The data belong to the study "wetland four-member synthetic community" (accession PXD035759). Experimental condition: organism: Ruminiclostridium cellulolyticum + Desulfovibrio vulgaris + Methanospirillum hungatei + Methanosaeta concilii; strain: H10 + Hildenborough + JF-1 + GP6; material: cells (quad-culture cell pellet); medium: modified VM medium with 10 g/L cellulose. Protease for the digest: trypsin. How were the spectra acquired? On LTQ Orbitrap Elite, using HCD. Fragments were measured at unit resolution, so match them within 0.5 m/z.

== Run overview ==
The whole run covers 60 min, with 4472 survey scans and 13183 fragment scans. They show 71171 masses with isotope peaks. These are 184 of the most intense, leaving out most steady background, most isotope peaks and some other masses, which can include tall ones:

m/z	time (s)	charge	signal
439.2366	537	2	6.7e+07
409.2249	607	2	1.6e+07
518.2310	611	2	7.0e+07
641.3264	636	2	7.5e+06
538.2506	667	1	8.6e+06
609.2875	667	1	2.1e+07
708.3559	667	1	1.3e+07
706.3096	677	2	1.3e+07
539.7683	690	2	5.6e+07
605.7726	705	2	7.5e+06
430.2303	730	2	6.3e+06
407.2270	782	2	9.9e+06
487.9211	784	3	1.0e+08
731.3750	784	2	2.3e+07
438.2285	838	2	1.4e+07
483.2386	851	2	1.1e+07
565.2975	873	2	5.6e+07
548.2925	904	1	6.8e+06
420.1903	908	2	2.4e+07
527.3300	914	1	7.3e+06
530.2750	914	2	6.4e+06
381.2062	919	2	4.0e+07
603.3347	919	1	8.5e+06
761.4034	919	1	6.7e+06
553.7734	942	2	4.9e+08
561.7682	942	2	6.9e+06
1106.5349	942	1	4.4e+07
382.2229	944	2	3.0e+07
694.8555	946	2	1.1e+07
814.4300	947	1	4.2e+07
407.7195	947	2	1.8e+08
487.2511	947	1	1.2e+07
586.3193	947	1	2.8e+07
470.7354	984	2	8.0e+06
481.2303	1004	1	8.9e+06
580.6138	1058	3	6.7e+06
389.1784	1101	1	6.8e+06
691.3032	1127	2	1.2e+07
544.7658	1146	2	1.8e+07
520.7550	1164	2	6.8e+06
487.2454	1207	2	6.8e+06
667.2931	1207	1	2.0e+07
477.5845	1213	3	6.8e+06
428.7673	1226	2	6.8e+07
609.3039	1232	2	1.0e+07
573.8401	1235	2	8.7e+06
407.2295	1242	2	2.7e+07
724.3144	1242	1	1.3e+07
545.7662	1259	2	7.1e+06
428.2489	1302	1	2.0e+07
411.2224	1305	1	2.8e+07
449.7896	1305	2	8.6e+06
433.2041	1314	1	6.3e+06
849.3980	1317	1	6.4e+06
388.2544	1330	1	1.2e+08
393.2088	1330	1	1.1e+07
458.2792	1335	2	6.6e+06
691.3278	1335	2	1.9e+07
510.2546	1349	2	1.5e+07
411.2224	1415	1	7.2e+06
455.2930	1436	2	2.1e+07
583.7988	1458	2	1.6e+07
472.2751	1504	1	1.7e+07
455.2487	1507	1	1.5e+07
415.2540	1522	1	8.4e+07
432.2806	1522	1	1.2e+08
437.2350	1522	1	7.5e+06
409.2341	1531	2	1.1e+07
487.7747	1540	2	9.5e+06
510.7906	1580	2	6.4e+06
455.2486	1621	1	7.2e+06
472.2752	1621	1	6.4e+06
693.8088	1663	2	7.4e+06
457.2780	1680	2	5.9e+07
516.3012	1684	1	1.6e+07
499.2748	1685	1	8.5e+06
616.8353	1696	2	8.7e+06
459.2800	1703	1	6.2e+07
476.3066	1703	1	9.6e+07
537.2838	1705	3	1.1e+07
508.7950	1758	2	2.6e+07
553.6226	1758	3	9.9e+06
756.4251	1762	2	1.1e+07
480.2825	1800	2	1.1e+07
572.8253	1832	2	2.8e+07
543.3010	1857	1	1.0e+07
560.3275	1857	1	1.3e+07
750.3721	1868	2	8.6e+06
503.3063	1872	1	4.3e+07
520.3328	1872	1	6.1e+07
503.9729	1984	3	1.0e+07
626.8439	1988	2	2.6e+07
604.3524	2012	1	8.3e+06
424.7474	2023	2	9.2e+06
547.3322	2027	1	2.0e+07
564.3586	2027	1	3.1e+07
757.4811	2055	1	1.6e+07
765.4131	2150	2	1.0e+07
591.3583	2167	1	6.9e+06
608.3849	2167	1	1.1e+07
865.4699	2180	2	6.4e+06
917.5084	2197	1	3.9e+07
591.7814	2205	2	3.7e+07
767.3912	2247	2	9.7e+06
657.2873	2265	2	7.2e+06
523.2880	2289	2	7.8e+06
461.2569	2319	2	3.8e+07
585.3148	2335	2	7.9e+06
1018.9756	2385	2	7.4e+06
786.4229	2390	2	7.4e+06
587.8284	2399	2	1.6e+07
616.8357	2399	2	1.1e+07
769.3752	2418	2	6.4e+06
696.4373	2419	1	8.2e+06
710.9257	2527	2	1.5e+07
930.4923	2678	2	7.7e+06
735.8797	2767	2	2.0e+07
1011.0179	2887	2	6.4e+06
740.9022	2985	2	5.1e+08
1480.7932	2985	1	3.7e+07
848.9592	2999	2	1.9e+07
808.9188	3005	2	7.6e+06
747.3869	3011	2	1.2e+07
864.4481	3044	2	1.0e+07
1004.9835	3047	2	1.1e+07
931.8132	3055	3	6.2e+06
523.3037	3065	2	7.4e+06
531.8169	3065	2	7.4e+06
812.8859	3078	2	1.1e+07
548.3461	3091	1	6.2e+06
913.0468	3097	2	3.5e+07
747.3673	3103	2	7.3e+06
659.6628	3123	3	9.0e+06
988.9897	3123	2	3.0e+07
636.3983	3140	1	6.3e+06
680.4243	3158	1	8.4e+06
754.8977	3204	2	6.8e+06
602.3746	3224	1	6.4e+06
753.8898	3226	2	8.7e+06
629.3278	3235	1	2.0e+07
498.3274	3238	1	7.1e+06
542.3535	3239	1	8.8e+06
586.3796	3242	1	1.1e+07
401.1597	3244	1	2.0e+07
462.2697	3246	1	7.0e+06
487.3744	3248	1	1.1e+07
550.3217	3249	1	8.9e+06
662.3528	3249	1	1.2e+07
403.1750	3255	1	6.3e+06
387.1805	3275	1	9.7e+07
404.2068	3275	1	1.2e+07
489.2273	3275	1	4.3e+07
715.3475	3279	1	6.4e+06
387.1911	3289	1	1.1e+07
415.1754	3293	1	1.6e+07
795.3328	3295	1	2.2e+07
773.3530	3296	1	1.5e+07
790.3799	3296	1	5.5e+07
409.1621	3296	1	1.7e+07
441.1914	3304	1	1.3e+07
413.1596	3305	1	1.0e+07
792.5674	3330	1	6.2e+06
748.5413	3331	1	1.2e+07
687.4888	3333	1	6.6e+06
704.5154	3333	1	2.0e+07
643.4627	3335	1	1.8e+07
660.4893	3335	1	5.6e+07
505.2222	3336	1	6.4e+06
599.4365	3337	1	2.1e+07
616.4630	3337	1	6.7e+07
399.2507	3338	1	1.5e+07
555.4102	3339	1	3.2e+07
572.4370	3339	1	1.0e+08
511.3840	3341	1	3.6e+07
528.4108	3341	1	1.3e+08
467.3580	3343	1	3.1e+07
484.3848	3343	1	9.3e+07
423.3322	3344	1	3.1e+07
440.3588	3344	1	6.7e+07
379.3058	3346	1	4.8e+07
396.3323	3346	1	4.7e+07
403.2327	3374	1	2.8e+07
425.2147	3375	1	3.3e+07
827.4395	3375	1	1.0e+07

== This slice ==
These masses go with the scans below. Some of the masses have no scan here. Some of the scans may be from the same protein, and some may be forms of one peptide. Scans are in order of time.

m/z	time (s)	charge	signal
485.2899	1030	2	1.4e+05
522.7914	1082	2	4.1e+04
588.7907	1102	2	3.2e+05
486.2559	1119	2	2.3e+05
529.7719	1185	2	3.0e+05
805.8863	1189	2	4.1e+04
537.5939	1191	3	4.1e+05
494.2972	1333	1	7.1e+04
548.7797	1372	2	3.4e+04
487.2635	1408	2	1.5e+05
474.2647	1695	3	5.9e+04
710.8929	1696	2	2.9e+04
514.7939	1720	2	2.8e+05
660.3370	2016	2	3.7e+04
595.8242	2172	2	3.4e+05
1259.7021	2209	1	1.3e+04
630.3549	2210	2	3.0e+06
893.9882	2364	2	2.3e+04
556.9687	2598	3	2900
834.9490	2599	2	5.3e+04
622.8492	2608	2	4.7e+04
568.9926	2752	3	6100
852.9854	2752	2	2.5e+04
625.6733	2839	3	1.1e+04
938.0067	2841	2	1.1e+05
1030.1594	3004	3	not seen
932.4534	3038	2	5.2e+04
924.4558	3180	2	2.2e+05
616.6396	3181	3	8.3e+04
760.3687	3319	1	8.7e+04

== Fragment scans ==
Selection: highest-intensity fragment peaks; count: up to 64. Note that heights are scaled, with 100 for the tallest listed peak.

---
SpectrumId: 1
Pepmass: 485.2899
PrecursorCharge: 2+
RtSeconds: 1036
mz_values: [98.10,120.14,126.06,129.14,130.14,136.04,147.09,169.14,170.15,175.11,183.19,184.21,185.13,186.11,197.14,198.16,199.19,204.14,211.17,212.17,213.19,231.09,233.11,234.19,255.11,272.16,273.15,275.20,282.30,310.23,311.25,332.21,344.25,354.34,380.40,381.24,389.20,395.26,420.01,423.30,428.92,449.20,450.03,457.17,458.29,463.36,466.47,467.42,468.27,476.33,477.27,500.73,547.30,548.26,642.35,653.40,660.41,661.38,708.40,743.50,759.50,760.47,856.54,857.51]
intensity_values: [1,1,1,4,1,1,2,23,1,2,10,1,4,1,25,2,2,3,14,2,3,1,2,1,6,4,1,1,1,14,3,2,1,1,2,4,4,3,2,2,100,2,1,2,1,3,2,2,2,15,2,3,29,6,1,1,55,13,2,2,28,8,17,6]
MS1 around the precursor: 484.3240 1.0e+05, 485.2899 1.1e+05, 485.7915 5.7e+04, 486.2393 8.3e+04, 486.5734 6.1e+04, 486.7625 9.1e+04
Peak identities: 147.09 [y1 +K] | 204.14 [y2 +G] | 389.20 [y5 +GGA] | 547.30 [y7 +AS] | 660.41 [y8 +I] | 759.50 [y9 +V] | 856.54 [y10 +P] | 428.92 [y10++] | 211.17 [b2 +IP] | 310.23 [b3 +V] | 423.30 [b4 +I] | 129.14 [y1-H2O] | 183.19 [a2] | 395.26 [a4] | 548.26 [y7 iso1] | 661.38 [y8 iso1] | 760.47 [y9 iso1] | 857.51 [y10 iso1]
Likeliest peptide: IPVIASGGAGK
Probability correct: 99%

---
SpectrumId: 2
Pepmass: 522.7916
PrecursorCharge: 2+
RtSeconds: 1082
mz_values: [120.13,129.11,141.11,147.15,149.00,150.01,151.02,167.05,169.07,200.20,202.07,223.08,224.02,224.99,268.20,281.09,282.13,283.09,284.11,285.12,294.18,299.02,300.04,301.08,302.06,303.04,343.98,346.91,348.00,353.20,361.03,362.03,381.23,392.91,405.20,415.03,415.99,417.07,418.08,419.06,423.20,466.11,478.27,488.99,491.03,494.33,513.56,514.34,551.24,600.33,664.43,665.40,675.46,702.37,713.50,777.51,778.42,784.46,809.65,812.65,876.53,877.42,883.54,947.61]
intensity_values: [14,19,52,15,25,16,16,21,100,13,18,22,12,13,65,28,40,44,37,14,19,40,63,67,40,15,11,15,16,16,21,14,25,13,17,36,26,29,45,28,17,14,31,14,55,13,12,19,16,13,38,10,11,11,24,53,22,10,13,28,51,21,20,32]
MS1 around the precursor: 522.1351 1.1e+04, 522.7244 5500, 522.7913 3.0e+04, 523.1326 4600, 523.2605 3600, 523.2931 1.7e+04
Peak identities: 147.15 [y1 +K] | 294.18 [y2 +M(+15.99)] | 423.20 [y3 +E] | 551.24 [y4 +Q] | 664.43 [y5 +L] | 777.51 [y6 +L] | 876.53 [y7 +V] | 947.61 [y8 +A] | 169.07 [b2 +PA] | 268.20 [b3 +V] | 381.23 [b4 +L] | 494.33 [b5 +L] | 129.11 [y1-H2O] | 405.20 [y3-H2O] | 151.02 [b2-H2O] | 141.11 [a2] | 665.40 [y5 iso1] | 778.42 [y6 iso1] | 877.42 [y7 iso1]
Likeliest peptide: PAVLLQEM(+15.99)K
Probability correct: 99%

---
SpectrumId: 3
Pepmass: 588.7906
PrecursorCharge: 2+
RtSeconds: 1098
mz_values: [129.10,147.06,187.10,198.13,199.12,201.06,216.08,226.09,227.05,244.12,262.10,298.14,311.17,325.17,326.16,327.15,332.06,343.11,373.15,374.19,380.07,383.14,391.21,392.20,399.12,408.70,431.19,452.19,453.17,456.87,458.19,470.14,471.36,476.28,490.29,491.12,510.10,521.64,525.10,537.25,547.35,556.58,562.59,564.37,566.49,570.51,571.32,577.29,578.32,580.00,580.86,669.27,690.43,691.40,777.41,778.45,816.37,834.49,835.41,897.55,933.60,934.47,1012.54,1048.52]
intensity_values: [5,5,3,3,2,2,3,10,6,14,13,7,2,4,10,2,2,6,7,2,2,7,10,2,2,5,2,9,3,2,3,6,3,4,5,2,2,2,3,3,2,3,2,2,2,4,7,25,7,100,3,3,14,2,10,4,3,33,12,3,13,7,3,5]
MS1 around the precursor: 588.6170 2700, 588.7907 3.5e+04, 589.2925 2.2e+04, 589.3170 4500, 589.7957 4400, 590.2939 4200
Peak identities: 147.06 [y1 +K] | 262.10 [y2 +D] | 391.21 [y3 +E] | 490.29 [y4 +V] | 577.29 [y5 +S] | 690.43 [y6 +I] | 777.41 [y7 +S] | 834.49 [y8 +G] | 933.60 [y9 +V] | 1048.52 [y10 +D] | 244.12 [b2 +QD] | 343.11 [b3 +V] | 129.10 [y1-H2O] | 373.15 [y3-H2O] | 816.37 [y8-H2O] | 226.09 [b2-H2O] | 325.17 [b3-H2O] | 326.16 [b3-NH3] | 383.14 [b4-NH3] | 470.14 [b5-NH3] | 669.27 [b7-H2O] | 1012.54 [b10-H2O] | 216.08 [a2] | 580.00 [p-H2O++] | 392.20 [y3 iso1] | 491.12 [y4 iso1] | 578.32 [y5 iso1] | 691.40 [y6 iso1] | 778.45 [y7 iso1] | 835.41 [y8 iso1] | 934.47 [y9 iso1]
Likeliest peptide: QDVGSISVEDK
Probability correct: 99%

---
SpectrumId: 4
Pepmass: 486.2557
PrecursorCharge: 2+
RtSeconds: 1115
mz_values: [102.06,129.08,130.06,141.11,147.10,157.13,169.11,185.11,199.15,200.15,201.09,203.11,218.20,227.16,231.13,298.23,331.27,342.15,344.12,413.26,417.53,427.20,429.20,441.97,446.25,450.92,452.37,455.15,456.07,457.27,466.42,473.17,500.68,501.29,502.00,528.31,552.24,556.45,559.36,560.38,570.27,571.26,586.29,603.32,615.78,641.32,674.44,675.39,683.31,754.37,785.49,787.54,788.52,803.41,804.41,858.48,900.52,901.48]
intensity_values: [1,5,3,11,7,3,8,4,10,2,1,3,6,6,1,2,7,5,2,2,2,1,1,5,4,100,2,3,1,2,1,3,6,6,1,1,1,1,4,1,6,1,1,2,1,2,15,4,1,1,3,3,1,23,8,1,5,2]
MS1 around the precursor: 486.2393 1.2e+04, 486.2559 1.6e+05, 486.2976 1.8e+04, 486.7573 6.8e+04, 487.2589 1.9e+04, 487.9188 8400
Peak identities: 147.10 [y1 +K] | 218.20 [y2 +A] | 331.27 [y3 +I] | 446.25 [y4 +D] | 559.36 [y5 +I] | 674.44 [y6 +D] | 803.41 [y7 +E] | 900.52 [y8 +P] | 450.92 [y8++] | 169.11 [b2 +AP] | 298.23 [b3 +E] | 641.32 [b6 +DID] | 129.08 [y1-H2O] | 785.49 [y7-H2O] | 141.11 [a2] | 560.38 [y5 iso1] | 675.39 [y6 iso1] | 804.41 [y7 iso1] | 901.48 [y8 iso1]
Likeliest peptide: APEDIDIAK
Probability correct: 99%

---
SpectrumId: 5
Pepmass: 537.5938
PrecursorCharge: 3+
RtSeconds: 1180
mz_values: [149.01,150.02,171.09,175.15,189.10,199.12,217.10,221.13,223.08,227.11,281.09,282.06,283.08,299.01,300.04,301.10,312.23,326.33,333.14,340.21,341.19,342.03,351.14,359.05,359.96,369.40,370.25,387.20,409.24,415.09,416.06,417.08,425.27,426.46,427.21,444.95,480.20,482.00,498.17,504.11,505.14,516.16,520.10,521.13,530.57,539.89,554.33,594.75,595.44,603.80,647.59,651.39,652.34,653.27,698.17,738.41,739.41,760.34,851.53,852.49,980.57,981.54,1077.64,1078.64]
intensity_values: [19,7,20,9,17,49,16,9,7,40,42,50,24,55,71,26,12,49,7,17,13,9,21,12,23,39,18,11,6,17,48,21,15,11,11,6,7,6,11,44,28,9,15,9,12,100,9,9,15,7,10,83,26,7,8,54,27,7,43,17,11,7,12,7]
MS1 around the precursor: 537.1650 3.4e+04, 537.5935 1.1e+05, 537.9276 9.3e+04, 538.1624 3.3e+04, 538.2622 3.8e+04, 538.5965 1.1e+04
Peak identities: 175.15 [y1 +R] | 312.23 [y2 +H] | 425.27 [y3 +I] | 554.33 [y4 +E] | 651.39 [y5 +P] | 326.33 [y5++] | 738.41 [y6 +S] | 851.53 [y7 +I] | 980.57 [y8 +E] | 1077.64 [y9 +P] | 603.80 [y10++ +E] | 647.59 [y11++ +S] | 698.17 [y12++ +T] | 217.10 [b2 +ES] | 760.34 [b7] | 482.00 [y8-H2O++] | 199.12 [b2-H2O] | 387.20 [b4-H2O] | 516.16 [b5-H2O] | 189.10 [a2] | 652.34 [y5 iso1] | 739.41 [y6 iso1] | 852.49 [y7 iso1] | 981.54 [y8 iso1] | 1078.64 [y9 iso1]
Likeliest peptide: ESTSEPEISPEIHR
Probability correct: 99%

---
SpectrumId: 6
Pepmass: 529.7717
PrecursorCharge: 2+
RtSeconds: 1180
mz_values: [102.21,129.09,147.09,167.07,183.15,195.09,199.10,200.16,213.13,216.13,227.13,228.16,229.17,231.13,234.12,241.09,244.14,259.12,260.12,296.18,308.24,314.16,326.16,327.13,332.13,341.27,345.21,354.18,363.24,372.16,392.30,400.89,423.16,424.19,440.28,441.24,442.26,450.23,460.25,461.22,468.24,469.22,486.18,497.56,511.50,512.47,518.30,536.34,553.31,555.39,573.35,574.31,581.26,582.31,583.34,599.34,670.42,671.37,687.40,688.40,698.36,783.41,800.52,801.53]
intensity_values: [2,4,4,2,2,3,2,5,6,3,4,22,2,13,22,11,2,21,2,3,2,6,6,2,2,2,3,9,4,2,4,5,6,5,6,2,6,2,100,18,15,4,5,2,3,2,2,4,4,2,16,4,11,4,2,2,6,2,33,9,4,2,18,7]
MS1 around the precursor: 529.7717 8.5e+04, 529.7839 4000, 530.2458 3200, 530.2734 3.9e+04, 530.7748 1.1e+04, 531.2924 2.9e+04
Peak identities: 147.09 [y1 +K] | 234.12 [y2 +S] | 363.24 [y3 +E] | 460.25 [y4 +P] | 573.35 [y5 +I] | 687.40 [y6 +N] | 800.52 [y7 +I] | 400.89 [y7++] | 259.12 [b2 +EE] | 372.16 [b3 +I] | 486.18 [b4 +N] | 599.34 [b5 +I] | 129.09 [y1-H2O] | 216.13 [y2-H2O] | 345.21 [y3-H2O] | 442.26 [y4-H2O] | 670.42 [y6-NH3] | 783.41 [y7-NH3] | 241.09 [b2-H2O] | 354.18 [b3-H2O] | 468.24 [b4-H2O] | 581.26 [b5-H2O] | 231.13 [a2] | 461.22 [y4 iso1] | 574.31 [y5 iso1] | 671.37 [y6-NH3 iso1] | 688.40 [y6 iso1] | 801.53 [y7 iso1]
Likeliest peptide: EEINIPESK
Probability correct: 99%

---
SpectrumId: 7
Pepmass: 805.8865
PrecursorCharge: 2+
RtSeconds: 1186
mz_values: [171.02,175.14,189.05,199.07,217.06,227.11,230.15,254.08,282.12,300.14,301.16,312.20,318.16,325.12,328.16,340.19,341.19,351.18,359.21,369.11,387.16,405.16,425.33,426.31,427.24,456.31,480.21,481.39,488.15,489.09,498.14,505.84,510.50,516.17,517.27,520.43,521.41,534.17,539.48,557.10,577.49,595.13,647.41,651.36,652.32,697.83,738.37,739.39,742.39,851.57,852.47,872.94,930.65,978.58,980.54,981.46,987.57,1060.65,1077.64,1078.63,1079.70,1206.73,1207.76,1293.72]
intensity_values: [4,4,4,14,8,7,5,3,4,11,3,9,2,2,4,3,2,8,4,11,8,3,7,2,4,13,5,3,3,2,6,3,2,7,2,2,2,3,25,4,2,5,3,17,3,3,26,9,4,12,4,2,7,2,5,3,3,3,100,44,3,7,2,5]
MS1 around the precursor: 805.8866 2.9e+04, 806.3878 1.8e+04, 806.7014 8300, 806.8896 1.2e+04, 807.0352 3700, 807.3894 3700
Same neutral mass as scan 5, in a different charge state and at about the same time. Recurring here: that scan's y2, y3, y5, y6, y7, y8, y9 and y11++.
Peak identities: 175.14 [y1 +R] | 312.20 [y2 +H] | 425.33 [y3 +I] | 651.36 [y5 +PE] | 738.37 [y6 +S] | 851.57 [y7 +I] | 980.54 [y8 +E] | 1077.64 [y9 +P] | 539.48 [y9++] | 1206.73 [y10 +E] | 1293.72 [y11 +S] | 647.41 [y11++] | 217.06 [b2 +ES] | 318.16 [b3 +T] | 405.16 [b4 +S] | 534.17 [b5 +E] | 1060.65 [y9-NH3] | 199.07 [b2-H2O] | 300.14 [b3-H2O] | 387.16 [b4-H2O] | 516.17 [b5-H2O] | 742.39 [b7-H2O] | 189.05 [a2] | 517.27 [b5-H2O iso1] | 652.32 [y5 iso1] | 739.39 [y6 iso1] | 852.47 [y7 iso1] | 981.46 [y8 iso1] | 1078.63 [y9 iso1] | 1207.76 [y10 iso1]
Likeliest peptide: ESTSEPEISPEIHR
Probability correct: 99%

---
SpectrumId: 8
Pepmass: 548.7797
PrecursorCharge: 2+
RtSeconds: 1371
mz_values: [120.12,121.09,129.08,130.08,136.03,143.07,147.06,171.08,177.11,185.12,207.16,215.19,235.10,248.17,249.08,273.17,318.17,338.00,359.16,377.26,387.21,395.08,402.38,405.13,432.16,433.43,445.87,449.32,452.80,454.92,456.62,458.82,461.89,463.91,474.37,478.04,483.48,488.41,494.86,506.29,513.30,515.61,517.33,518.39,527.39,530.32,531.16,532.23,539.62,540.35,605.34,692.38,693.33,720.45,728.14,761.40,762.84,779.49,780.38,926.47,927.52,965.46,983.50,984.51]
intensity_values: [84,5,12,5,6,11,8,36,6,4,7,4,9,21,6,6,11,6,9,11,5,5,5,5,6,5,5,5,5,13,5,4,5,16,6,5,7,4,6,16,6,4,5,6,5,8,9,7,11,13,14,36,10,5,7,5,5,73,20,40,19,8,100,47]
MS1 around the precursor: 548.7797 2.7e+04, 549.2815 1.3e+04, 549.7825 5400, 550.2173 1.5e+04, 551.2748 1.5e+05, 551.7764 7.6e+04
Peak identities: 147.06 [y1 +K] | 248.17 [y2 +T] | 377.26 [y3 +E] | 506.29 [y4 +E] | 605.34 [y5 +V] | 692.38 [y6 +S] | 779.49 [y7 +S] | 926.47 [y8 +F] | 463.91 [y8++] | 983.50 [y9 +G] | 171.08 [b2 +IG] | 318.17 [b3 +F] | 405.13 [b4 +S] | 720.45 [b7 +SVE] | 129.08 [y1-H2O] | 359.16 [y3-H2O] | 761.40 [y7-H2O] | 454.92 [y8-H2O++] | 965.46 [y9-H2O] | 387.21 [b4-H2O] | 474.37 [b5-H2O] | 143.07 [a2] | 539.62 [p-H2O++] | 120.12 [immonium F] | 693.33 [y6 iso1] | 780.38 [y7 iso1] | 927.52 [y8 iso1] | 984.51 [y9 iso1]
Likeliest peptide: IGFSSVEETK
Probability correct: 99%

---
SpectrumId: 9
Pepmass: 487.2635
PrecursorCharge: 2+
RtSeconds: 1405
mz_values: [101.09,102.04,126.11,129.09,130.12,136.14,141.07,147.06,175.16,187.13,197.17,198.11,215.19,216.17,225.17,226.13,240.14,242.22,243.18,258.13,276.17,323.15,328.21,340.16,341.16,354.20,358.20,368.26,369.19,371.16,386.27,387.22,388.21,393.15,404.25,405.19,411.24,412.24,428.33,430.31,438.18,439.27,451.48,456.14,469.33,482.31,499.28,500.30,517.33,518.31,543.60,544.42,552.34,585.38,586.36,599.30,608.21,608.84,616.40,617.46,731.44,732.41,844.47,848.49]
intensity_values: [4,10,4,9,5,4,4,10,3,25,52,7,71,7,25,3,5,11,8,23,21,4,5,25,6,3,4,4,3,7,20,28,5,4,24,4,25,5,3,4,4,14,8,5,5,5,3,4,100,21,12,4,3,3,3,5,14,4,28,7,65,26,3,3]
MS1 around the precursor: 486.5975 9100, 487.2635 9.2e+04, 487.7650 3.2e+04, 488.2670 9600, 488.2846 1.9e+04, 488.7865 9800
Peak identities: 147.06 [y1 +K] | 276.17 [y2 +E] | 404.25 [y3 +Q] | 517.33 [y4 +L] | 616.40 [y5 +V] | 731.44 [y6 +D] | 844.47 [y7 +L] | 243.18 [b2 +EL] | 358.20 [b3 +D] | 129.09 [y1-H2O] | 258.13 [y2-H2O] | 386.27 [y3-H2O] | 387.22 [y3-NH3] | 499.28 [y4-H2O] | 500.30 [y4-NH3] | 599.30 [y5-NH3] | 225.17 [b2-H2O] | 340.16 [b3-H2O] | 439.27 [b4-H2O] | 552.34 [b5-H2O] | 102.04 [a1] | 215.19 [a2] | 388.21 [y3-NH3 iso1] | 405.19 [y3 iso1] | 518.31 [y4 iso1] | 617.46 [y5 iso1] | 732.41 [y6 iso1]
Likeliest peptide: ELDVLQEK
Probability correct: 99%

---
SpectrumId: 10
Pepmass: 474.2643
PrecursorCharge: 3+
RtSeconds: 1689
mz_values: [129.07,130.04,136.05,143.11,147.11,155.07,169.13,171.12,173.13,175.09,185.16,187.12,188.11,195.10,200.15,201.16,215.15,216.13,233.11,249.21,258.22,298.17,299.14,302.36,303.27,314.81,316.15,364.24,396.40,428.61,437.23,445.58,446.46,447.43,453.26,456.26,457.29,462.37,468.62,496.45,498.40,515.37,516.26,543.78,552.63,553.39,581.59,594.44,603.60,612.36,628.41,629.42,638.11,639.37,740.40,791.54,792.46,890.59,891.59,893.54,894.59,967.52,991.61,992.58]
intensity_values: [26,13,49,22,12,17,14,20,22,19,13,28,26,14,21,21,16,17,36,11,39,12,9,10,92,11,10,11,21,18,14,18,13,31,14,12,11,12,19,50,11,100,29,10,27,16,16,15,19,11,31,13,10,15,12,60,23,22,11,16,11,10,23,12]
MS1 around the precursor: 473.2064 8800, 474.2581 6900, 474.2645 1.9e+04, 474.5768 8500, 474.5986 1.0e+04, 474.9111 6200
Peak identities: 175.09 [y1 +R] | 303.27 [y2 +K] | 515.37 [y4 +PD] | 258.22 [y4++] | 628.41 [y5 +L] | 314.81 [y5++] | 791.54 [y6 +Y] | 396.40 [y6++] | 890.59 [y7 +V] | 991.61 [y8 +T] | 496.45 [y8++] | 603.60 [y10++ +TL] | 216.13 [b2 +NT] | 612.36 [b6-H2O] | 468.62 [p-H2O+++] | 136.05 [immonium Y] | 516.26 [y4 iso1] | 629.42 [y5 iso1] | 792.46 [y6 iso1] | 891.59 [y7 iso1] | 992.58 [y8 iso1]
Likeliest peptide: NTTLTVYLPDKR
Probability correct: 99%

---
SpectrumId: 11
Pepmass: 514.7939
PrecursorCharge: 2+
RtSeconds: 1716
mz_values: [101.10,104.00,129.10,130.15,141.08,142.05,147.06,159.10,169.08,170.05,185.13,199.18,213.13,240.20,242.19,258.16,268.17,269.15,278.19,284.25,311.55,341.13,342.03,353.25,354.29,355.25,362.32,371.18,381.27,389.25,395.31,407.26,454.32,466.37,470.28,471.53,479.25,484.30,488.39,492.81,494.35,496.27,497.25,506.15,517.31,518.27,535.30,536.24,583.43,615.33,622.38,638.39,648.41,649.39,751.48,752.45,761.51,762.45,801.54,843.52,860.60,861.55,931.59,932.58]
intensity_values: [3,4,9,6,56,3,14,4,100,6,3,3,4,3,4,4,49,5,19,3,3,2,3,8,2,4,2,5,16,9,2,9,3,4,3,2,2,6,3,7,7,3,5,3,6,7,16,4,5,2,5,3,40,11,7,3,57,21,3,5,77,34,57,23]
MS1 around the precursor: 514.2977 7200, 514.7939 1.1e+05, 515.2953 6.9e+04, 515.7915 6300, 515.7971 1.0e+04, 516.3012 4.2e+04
Relative to scan 2, the neutral mass is about 16.00 Da lighter. Recurring here: scan 2's b2, b3, b4, b5 and y1. Moved by the same mass: that scan's y2 to 278.19, y3 to 407.26, y4 to 535.30, y5 to 648.41, y6 to 761.51.
Peak identities: 147.06 [y1 +K] | 278.19 [y2 +M] | 407.26 [y3 +E] | 535.30 [y4 +Q] | 648.41 [y5 +L] | 761.51 [y6 +L] | 860.60 [y7 +V] | 931.59 [y8 +A] | 169.08 [b2 +PA] | 268.17 [b3 +V] | 381.27 [b4 +L] | 494.35 [b5 +L] | 622.38 [b6 +Q] | 751.48 [b7 +E] | 129.10 [y1-H2O] | 389.25 [y3-H2O] | 517.31 [y4-H2O] | 518.27 [y4-NH3] | 843.52 [y7-NH3] | 141.08 [a2] | 240.20 [a3] | 353.25 [a4] | 104.00 [immonium M] | 536.24 [y4 iso1] | 649.39 [y5 iso1] | 752.45 [b7 iso1] | 762.45 [y6 iso1] | 861.55 [y7 iso1] | 932.58 [y8 iso1]
Likeliest peptide: PAVLLQEMK
Probability correct: 99%

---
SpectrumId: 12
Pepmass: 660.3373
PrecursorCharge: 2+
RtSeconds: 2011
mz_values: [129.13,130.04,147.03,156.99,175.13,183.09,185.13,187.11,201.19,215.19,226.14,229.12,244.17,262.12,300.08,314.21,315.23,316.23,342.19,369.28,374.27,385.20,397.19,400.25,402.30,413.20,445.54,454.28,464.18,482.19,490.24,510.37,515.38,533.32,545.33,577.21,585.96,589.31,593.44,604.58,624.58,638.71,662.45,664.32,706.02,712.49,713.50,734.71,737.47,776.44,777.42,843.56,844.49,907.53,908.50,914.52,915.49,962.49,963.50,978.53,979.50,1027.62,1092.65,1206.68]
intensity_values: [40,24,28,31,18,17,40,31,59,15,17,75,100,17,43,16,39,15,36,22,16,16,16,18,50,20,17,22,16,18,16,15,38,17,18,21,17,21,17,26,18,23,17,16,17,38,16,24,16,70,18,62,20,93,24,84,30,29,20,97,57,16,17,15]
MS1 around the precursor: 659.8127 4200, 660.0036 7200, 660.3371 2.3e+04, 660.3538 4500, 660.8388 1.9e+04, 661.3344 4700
Peak identities: 147.03 [y1 +K] | 244.17 [y2 +P] | 315.23 [y3 +A] | 402.30 [y4 +S] | 515.38 [y5 +I] | 662.45 [y6 +M(+15.99)] | 776.44 [y7 +N] | 907.53 [y8 +M] | 454.28 [y8++] | 978.53 [y9 +A] | 1206.68 [y11 +DI] | 229.12 [b2 +LD] | 342.19 [b3 +I] | 413.20 [b4 +A] | 129.13 [y1-H2O] | 226.14 [y2-H2O] | 201.19 [a2] | 314.21 [a3] | 385.20 [y4-NH3 or a4] | 777.42 [y7 iso1] | 908.50 [y8 iso1] | 979.50 [y9 iso1]
Likeliest peptide: LDIAMNM(+15.99)ISAPK
Probability correct: 98%

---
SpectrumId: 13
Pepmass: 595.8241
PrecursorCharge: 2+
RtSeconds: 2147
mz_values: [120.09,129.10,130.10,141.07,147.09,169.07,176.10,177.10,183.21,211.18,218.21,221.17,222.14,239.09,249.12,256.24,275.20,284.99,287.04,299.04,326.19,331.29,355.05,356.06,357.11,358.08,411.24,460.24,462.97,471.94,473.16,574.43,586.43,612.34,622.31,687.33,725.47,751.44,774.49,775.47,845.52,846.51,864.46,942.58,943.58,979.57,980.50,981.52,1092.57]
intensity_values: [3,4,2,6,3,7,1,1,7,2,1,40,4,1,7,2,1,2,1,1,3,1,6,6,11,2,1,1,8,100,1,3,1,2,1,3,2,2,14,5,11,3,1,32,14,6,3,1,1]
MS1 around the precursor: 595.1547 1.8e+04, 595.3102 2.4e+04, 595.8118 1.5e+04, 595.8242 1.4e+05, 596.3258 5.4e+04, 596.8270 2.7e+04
Peak identities: 147.09 [y1 +K] | 218.21 [y2 +A] | 331.29 [y3 +L] | 574.43 [y5 +NE] | 687.33 [y6 +L] | 774.49 [y7 +S] | 845.52 [y8 +A] | 942.58 [y9 +P] | 471.94 [y9++] | 249.12 [b2 +TF] | 129.10 [y1-H2O] | 462.97 [y9-H2O++] | 221.17 [a2] | 120.09 [immonium F] | 775.47 [y7 iso1] | 846.51 [y8 iso1] | 943.58 [y9 iso1]
Likeliest peptide: TFPASLNELAK
Probability correct: 99%

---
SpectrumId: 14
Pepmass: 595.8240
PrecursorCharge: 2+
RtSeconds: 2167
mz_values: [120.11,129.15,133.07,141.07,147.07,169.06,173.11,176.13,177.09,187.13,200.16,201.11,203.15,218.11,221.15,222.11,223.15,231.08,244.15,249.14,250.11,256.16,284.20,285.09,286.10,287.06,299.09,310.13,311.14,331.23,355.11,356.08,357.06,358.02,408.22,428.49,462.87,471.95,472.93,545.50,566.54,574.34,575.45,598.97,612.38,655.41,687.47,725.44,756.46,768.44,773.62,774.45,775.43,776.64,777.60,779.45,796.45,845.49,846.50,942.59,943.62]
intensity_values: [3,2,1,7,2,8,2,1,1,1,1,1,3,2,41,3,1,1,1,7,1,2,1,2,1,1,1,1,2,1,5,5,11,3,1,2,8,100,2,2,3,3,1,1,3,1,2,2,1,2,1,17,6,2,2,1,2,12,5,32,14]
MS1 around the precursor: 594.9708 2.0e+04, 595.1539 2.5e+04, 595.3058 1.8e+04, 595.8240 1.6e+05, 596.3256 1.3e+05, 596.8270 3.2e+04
The same precursor as scan 13 and at about the same time. The peaks in common include that scan's b2, y1, y5, y6, y7, y8, y9 and y9++.
Peak identities: 147.07 [y1 +K] | 574.34 [y5] | 687.47 [y6 +L] | 774.45 [y7 +S] | 845.49 [y8 +A] | 942.59 [y9 +P] | 471.95 [y9++] | 249.14 [b2 +TF] | 462.87 [y9-H2O++] | 221.15 [a2] | 120.11 [immonium F] | 575.45 [y5 iso1] | 775.43 [y7 iso1] | 846.50 [y8 iso1] | 943.62 [y9 iso1]
Likeliest peptide: TFPASLNELAK
Probability correct: 99%

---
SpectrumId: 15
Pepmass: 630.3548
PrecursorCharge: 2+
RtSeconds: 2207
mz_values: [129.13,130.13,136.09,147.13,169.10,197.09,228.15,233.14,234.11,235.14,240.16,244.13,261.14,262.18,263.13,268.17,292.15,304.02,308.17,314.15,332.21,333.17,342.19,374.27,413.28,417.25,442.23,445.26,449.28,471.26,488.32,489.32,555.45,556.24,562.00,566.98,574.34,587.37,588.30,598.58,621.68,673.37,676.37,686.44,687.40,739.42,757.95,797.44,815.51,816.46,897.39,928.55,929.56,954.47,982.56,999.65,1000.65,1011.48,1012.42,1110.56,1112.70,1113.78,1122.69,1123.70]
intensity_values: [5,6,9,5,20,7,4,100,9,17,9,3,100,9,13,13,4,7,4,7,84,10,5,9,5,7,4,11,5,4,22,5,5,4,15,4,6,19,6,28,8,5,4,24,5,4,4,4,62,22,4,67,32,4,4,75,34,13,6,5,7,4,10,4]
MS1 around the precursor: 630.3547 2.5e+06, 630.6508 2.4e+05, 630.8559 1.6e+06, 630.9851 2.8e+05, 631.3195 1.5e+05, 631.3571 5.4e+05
Peak identities: 147.13 [y1 +K] | 374.27 [y3 +LN] | 488.32 [y4 +N] | 587.37 [y5 +V] | 686.44 [y6 +V] | 815.51 [y7 +E] | 928.55 [y8 +I] | 999.65 [y9 +A] | 1112.70 [y10 +L] | 332.21 [b3 +M(+15.99)LA] | 445.26 [b4 +I] | 574.34 [b5 +E] | 673.37 [b6 +V] | 129.13 [y1-H2O] | 130.13 [y1-NH3] | 471.26 [y4-NH3] | 797.44 [y7-H2O] | 314.15 [b3-H2O] | 233.14 [a2] | 417.25 [a4] | 261.14 [y2 or b2] | 489.32 [y4 iso1] | 588.30 [y5 iso1] | 687.40 [y6 iso1] | 816.46 [y7 iso1] | 929.56 [y8 iso1] | 1000.65 [y9 iso1] | 1113.78 [y10 iso1]
Likeliest peptide: M(+15.99)LAIEVVNLNK
Probability correct: 99%

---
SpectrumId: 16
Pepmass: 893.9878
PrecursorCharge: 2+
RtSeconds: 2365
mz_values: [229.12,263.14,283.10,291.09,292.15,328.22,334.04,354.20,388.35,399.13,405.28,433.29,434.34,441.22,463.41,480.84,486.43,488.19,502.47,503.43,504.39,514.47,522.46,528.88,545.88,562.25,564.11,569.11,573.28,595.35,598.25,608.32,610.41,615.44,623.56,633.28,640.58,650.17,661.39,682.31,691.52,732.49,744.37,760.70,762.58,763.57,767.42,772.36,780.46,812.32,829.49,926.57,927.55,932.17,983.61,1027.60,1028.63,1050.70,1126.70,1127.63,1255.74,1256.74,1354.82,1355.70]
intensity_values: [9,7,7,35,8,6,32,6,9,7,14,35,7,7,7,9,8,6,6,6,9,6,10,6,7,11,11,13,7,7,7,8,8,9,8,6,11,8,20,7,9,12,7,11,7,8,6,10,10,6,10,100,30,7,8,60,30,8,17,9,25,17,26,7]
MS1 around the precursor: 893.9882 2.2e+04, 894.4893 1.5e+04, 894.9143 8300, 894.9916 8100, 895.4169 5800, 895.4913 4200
Peak identities: 388.35 [y4] | 502.47 [y5 +N] | 573.28 [y6 +A] | 772.36 [y9 +GAA] | 829.49 [y10 +G] | 926.57 [y11 +P] | 1027.60 [y12 +T] | 1126.70 [y13 +V] | 564.11 [y13++] | 1255.74 [y14 +E] | 1354.82 [y15 +V] | 334.04 [b3 +GLY] | 433.29 [b4 +V] | 661.39 [b6 +VE] | 405.28 [a4] | 504.39 [a5] | 732.49 [a7] | 434.34 [b4 iso1] | 927.55 [y11 iso1] | 1028.63 [y12 iso1] | 1127.63 [y13 iso1] | 1256.74 [y14 iso1] | 1355.70 [y15 iso1]
Likeliest peptide: GLYVVEVTPGGAAANAGIK
Probability correct: 99%

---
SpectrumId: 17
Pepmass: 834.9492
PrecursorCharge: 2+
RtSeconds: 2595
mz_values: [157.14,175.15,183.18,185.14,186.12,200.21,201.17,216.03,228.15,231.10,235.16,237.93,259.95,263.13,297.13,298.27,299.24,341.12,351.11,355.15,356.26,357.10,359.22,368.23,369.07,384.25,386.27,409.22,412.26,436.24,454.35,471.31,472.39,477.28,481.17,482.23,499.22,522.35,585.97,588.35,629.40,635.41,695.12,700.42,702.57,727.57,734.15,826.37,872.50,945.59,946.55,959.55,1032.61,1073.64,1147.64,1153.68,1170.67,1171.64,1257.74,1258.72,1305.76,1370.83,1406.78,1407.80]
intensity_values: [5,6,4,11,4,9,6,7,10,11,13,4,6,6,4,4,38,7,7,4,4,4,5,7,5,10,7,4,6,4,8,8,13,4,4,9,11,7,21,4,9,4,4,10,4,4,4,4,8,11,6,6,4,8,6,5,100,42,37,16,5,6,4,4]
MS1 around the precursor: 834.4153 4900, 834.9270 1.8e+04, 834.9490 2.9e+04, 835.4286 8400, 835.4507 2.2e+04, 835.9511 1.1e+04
Peak identities: 175.15 [y1 +R] | 359.22 [y3 +AL] | 472.39 [y4 +L] | 700.42 [y6 +LD] | 872.50 [y8 +GD] | 959.55 [y9 +S] | 1073.64 [y10 +N] | 1170.67 [y11 +P] | 585.97 [y11++] | 1257.74 [y12 +S] | 629.40 [y12++] | 1370.83 [y13 +L] | 185.14 [b2 +LA] | 299.24 [b3 +N] | 412.26 [b4 +L] | 499.22 [b5 +S] | 454.35 [y4-H2O] | 1153.68 [y11-NH3] | 482.23 [b5-NH3] | 384.25 [a4] | 471.31 [a5] | 1171.64 [y11 iso1] | 1258.72 [y12 iso1]
Likeliest peptide: LANLSPNSGDLDLALR
Probability correct: 99%

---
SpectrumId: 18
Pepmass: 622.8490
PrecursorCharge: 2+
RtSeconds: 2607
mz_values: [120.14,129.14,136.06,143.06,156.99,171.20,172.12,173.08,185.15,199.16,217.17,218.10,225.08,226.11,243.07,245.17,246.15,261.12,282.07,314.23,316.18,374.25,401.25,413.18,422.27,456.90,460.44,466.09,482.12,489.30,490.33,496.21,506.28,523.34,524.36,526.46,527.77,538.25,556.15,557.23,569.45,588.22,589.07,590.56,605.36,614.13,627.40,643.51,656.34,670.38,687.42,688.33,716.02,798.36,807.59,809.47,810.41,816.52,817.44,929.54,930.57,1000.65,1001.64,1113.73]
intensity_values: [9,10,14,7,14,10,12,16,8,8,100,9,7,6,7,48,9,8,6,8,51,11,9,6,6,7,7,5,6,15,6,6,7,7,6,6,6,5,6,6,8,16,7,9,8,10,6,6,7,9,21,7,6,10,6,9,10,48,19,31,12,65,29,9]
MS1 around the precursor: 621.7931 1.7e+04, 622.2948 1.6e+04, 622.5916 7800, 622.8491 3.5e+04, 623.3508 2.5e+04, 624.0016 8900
Peak identities: 261.12 [y2 +NK] | 374.25 [y3 +L] | 489.30 [y4 +N(+0.98)] | 588.22 [y5 +V] | 687.42 [y6 +V] | 816.52 [y7 +E] | 929.54 [y8 +I] | 1000.65 [y9 +A] | 1113.73 [y10 +L] | 245.17 [b2 +ML] | 316.18 [b3 +A] | 129.14 [y1-H2O] | 243.07 [y2-H2O] | 670.38 [y6-NH3] | 798.36 [y7-H2O] | 217.17 [a2] | 401.25 [a4] | 614.13 [p-H2O++] | 490.33 [y4 iso1] | 589.07 [y5 iso1] | 688.33 [y6 iso1] | 817.44 [y7 iso1] | 930.57 [y8 iso1] | 1001.64 [y9 iso1]
Likeliest peptide: MLAIEVVN(+0.98)LNK
Probability correct: 98%

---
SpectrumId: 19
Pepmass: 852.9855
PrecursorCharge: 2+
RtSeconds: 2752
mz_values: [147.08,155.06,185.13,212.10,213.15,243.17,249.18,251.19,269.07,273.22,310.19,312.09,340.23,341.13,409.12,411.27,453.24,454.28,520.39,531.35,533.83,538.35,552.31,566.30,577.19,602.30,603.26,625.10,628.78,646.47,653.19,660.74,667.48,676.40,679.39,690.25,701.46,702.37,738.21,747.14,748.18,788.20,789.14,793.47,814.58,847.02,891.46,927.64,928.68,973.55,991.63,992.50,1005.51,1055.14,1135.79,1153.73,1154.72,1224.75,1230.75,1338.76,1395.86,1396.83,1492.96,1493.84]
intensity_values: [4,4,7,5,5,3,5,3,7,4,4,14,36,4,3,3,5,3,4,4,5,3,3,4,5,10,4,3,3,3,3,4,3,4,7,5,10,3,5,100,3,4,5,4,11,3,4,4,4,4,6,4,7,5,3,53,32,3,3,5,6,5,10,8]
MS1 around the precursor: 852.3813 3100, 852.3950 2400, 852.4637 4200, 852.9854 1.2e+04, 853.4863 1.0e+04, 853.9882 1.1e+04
Peak identities: 531.35 [y4] | 602.30 [y5 +A] | 701.46 [y6 +V] | 814.58 [y7 +L] | 927.64 [y8 +I] | 1153.73 [y10 +PE] | 1224.75 [y11 +A] | 1338.76 [y13 +GG] | 1395.86 [y14 +G] | 1492.96 [y15 +P] | 747.14 [y15++] | 310.19 [b3 +IVP] | 552.31 [b7] | 891.46 [b10 +PEI] | 1135.79 [y10-H2O] | 603.26 [y5 iso1] | 702.37 [y6 iso1] | 1154.72 [y10 iso1] | 1396.83 [y14 iso1] | 1493.84 [y15 iso1]
Likeliest peptide: IVPGGGAPEILVAENLR
Probability correct: 99%

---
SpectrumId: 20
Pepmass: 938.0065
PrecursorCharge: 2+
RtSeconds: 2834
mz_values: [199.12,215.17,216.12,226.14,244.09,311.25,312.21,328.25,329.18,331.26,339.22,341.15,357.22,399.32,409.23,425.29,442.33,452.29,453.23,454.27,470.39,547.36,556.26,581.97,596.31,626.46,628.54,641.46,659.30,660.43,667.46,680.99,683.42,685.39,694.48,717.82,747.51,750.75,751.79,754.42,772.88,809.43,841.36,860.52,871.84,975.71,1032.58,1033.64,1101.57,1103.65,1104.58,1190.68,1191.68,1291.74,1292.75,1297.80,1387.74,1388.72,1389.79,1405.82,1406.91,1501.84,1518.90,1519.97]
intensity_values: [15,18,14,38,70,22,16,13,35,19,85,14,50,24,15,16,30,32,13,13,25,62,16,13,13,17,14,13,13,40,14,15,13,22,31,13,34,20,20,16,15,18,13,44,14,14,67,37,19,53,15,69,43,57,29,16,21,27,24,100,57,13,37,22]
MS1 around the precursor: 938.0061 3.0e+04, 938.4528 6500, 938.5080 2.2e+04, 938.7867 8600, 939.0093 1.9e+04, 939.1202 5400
Peak identities: 331.26 [y3 +IAK] | 547.36 [y5 +SE] | 660.43 [y6 +I] | 747.51 [y7 +S] | 860.52 [y8 +L] | 975.71 [y9 +D] | 1032.58 [y10 +G] | 1103.65 [y11 +A] | 1190.68 [y12 +S] | 1291.74 [y13 +T] | 1405.82 [y14 +N] | 1518.90 [y15 +L] | 244.09 [b3 +AAT] | 357.22 [b4 +L] | 470.39 [b5 +L] | 685.39 [b7 +NT] | 1388.72 [y14-NH3] | 1501.84 [y15-NH3] | 226.14 [b3-H2O] | 339.22 [b4-H2O] | 452.29 [b5-H2O] | 667.46 [b7-H2O] | 754.42 [b8-H2O] | 442.33 [a5 or y4-H2O] | 1387.74 [y14-H2O or a15] | 453.23 [b5-H2O iso1] | 1033.64 [y10 iso1] | 1104.58 [y11 iso1] | 1191.68 [y12 iso1] | 1292.75 [y13 iso1] | 1389.79 [y14-NH3 iso1] | 1406.91 [y14 iso1] | 1519.97 [y15 iso1]
Likeliest peptide: AATLLNTSAGDLSISEIAK
Probability correct: 99%

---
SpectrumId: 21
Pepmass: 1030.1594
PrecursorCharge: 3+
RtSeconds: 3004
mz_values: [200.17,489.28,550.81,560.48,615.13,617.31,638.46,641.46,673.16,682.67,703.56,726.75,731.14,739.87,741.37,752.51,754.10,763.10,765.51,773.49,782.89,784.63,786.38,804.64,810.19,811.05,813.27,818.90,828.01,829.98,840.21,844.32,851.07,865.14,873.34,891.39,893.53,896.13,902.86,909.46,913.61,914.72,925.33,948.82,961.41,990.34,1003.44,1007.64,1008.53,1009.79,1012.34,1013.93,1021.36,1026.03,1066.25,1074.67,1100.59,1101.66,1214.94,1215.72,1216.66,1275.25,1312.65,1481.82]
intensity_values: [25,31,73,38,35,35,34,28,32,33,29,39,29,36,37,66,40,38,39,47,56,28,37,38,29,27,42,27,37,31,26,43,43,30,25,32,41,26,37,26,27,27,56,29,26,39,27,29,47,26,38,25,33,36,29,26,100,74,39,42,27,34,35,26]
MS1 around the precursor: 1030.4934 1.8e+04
Peak identities: 560.48 [y5] | 1003.44 [y11] | 1100.59 [y12 +P] | 1214.94 [y13 +N] | 200.17 [a2] | 1101.66 [y12 iso1]
Likeliest peptide: QVDTGNGPMDLFQTDAAINPGNSGGALVNSK
Probability correct: 60%

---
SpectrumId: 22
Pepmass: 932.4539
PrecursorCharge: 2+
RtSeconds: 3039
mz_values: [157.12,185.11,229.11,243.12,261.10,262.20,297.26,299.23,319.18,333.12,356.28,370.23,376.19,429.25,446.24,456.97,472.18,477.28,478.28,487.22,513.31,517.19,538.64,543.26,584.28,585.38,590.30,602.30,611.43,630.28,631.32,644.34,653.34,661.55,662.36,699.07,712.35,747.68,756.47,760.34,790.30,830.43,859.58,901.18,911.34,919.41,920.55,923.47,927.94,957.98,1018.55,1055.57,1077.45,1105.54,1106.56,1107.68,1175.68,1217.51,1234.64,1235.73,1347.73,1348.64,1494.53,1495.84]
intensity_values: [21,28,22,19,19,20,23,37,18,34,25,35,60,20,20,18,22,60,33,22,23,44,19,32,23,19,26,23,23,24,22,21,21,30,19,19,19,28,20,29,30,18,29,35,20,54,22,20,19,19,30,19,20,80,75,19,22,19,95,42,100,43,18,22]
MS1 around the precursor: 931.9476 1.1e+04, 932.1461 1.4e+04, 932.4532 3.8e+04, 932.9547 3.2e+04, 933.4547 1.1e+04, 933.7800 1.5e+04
Peak identities: 262.20 [y2 +DK] | 319.18 [y3 +G] | 376.19 [y4 +G] | 477.28 [y5 +T] | 590.30 [y6 +L] | 790.30 [y8 +EA] | 919.41 [y9 +E] | 1018.55 [y10 +V] | 1105.54 [y11 +S] | 1234.64 [y12 +E] | 1347.73 [y13 +L] | 185.11 [b2 +AL] | 299.23 [b3 +N] | 370.23 [b4 +A] | 517.19 [b5 +M(+15.99)] | 630.28 [b6 +L] | 644.34 [y7-NH3] | 157.12 [a2] | 602.30 [a6] | 923.47 [p-H2O++] | 920.55 [y9 iso1] | 1235.73 [y12 iso1] | 1348.64 [y13 iso1]
Likeliest peptide: ALNAM(+15.99)LESVEEALTGGDK
Probability correct: 99%

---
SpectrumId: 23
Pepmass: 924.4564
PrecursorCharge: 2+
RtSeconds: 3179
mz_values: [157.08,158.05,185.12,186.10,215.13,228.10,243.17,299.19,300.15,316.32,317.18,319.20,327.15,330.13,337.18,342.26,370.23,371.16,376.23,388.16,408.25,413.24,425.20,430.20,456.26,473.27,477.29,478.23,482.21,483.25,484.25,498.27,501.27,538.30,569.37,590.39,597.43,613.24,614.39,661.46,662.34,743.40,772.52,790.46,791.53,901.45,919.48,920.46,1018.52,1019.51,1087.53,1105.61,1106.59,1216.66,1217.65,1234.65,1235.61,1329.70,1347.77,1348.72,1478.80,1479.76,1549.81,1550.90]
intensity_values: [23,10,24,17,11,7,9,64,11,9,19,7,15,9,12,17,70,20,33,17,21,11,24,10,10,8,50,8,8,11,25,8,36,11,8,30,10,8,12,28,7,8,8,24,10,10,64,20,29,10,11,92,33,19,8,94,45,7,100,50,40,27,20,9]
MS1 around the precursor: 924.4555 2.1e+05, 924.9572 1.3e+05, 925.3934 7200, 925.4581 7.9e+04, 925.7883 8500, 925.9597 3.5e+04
Against scan 22, this peptide measures about 15.99 Da lighter. Shared peaks include that scan's y5, y6, y8, y9, y10, y11, y12 and y13. Shifted by that mass: that scan's b5 to 501.27, b6 to 614.39.
Peak identities: 319.20 [y3 +GDK] | 376.23 [y4 +G] | 477.29 [y5 +T] | 590.39 [y6 +L] | 661.46 [y7 +A] | 790.46 [y8 +E] | 919.48 [y9 +E] | 1018.52 [y10 +V] | 1105.61 [y11 +S] | 1234.65 [y12 +E] | 1347.77 [y13 +L] | 1478.80 [y14 +M] | 1549.81 [y15 +A] | 185.12 [b2 +AL] | 299.19 [b3 +N] | 370.23 [b4 +A] | 501.27 [b5 +M] | 614.39 [b6 +L] | 743.40 [b7 +E] | 772.52 [y8-H2O] | 901.45 [y9-H2O] | 1087.53 [y11-H2O] | 1216.66 [y12-H2O] | 1329.70 [y13-H2O] | 483.25 [b5-H2O] | 484.25 [b5-NH3] | 597.43 [b6-NH3] | 157.08 [a2] | 342.26 [a4] | 473.27 [a5] | 371.16 [b4 iso1] | 478.23 [y5 iso1] | 662.34 [y7 iso1] | 791.53 [y8 iso1] | 920.46 [y9 iso1] | 1019.51 [y10 iso1] | 1106.59 [y11 iso1] | 1235.61 [y12 iso1] | 1348.72 [y13 iso1] | 1479.76 [y14 iso1] | 1550.90 [y15 iso1]
Likeliest peptide: ALNAMLESVEEALTGGDK
Probability correct: 99%

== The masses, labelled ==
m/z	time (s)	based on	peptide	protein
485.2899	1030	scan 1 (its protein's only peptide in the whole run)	IPVIASGGAGK	hisF (rests on one peptide)
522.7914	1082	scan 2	PAVLLQEM(+15.99)K	purA
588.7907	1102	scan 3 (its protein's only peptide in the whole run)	QDVGSISVEDK	Adhesin domain-containing protein (B8I6J1) (rests on one peptide)
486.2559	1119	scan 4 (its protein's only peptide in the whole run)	APEDIDIAK	Tritium exchange subunit (B8I045) (rests on one peptide)
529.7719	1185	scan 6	EEINIPESK	Histone family protein DNA-binding protein (B8I051)
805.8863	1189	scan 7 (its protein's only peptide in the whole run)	ESTSEPEISPEIHR	cysS (rests on one peptide)
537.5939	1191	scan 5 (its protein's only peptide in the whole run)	ESTSEPEISPEIHR	cysS (rests on one peptide)
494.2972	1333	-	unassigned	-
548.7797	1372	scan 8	IGFSSVEETK	ABC transporter related (B8I0Z5)
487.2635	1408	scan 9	ELDVLQEK	purA
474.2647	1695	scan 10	NTTLTVYLPDKR	Peptidase S1 and S6 chymotrypsin/Hap (B8I8V2)
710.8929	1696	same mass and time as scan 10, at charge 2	NTTLTVYLPDKR	Peptidase S1 and S6 chymotrypsin/Hap (B8I8V2)
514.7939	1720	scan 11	PAVLLQEMK	purA
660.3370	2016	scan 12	LDIAMNM(+15.99)ISAPK	ABC transporter related (B8I0Z5)
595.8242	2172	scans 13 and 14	TFPASLNELAK	purA
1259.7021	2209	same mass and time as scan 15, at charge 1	M(+15.99)LAIEVVNLNK	ABC transporter related (B8I0Z5)
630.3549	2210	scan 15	M(+15.99)LAIEVVNLNK	ABC transporter related (B8I0Z5)
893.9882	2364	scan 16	GLYVVEVTPGGAAANAGIK	Peptidase S1 and S6 chymotrypsin/Hap (B8I8V2)
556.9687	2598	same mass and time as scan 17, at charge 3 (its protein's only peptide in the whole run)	LANLSPNSGDLDLALR	DUF4397 domain-containing protein (B8I6Q9) (rests on one peptide)
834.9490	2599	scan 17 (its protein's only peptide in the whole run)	LANLSPNSGDLDLALR	DUF4397 domain-containing protein (B8I6Q9) (rests on one peptide)
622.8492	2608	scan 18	MLAIEVVN(+0.98)LNK	ABC transporter related (B8I0Z5)
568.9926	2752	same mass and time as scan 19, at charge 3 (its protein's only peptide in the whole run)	IVPGGGAPEILVAENLR	thsB (rests on one peptide)
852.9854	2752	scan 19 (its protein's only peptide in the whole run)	IVPGGGAPEILVAENLR	thsB (rests on one peptide)
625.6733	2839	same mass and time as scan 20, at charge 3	AATLLNTSAGDLSISEIAK	Peptidase S1 and S6 chymotrypsin/Hap (B8I8V2)
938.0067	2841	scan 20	AATLLNTSAGDLSISEIAK	Peptidase S1 and S6 chymotrypsin/Hap (B8I8V2)
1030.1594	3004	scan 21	QVDTGNGPMDLFQTDAAINPGNSGGALVNSK (uncertain)	Peptidase S1 and S6 chymotrypsin/Hap (B8I8V2), if the peptide is right
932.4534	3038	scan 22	ALNAM(+15.99)LESVEEALTGGDK	Histone family protein DNA-binding protein (B8I051)
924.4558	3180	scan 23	ALNAMLESVEEALTGGDK	Histone family protein DNA-binding protein (B8I051)
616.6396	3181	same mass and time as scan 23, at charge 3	ALNAMLESVEEALTGGDK	Histone family protein DNA-binding protein (B8I051)
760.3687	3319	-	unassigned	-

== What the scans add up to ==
- Scans 2, 9, 11, 13 and 14: 3 peptides of Adenylosuccinate synthetase (purA, B8I5L3). These scans cover residues 76-84, 111-118 and 355-365 of its 424 residues.
- Scans 6, 22 and 23: 2 peptides of Histone family protein DNA-binding protein (Ccel_3085, B8I051). These scans cover residues 24-41 and 67-75 of its 91 residues.
- Scans 8, 12, 15 and 18: 3 peptides of ABC transporter related (Ccel_3262, B8I0Z5). These scans cover residues 1-11, 144-155 and 234-243 of its 320 residues.
- Scans 10, 16 and 20: 3 peptides of Peptidase S1 and S6 chymotrypsin/Hap (Ccel_2990, B8I8V2). These scans cover residues 99-117, 180-191 and 356-374 of its 428 residues. Scan 21 may belong here too.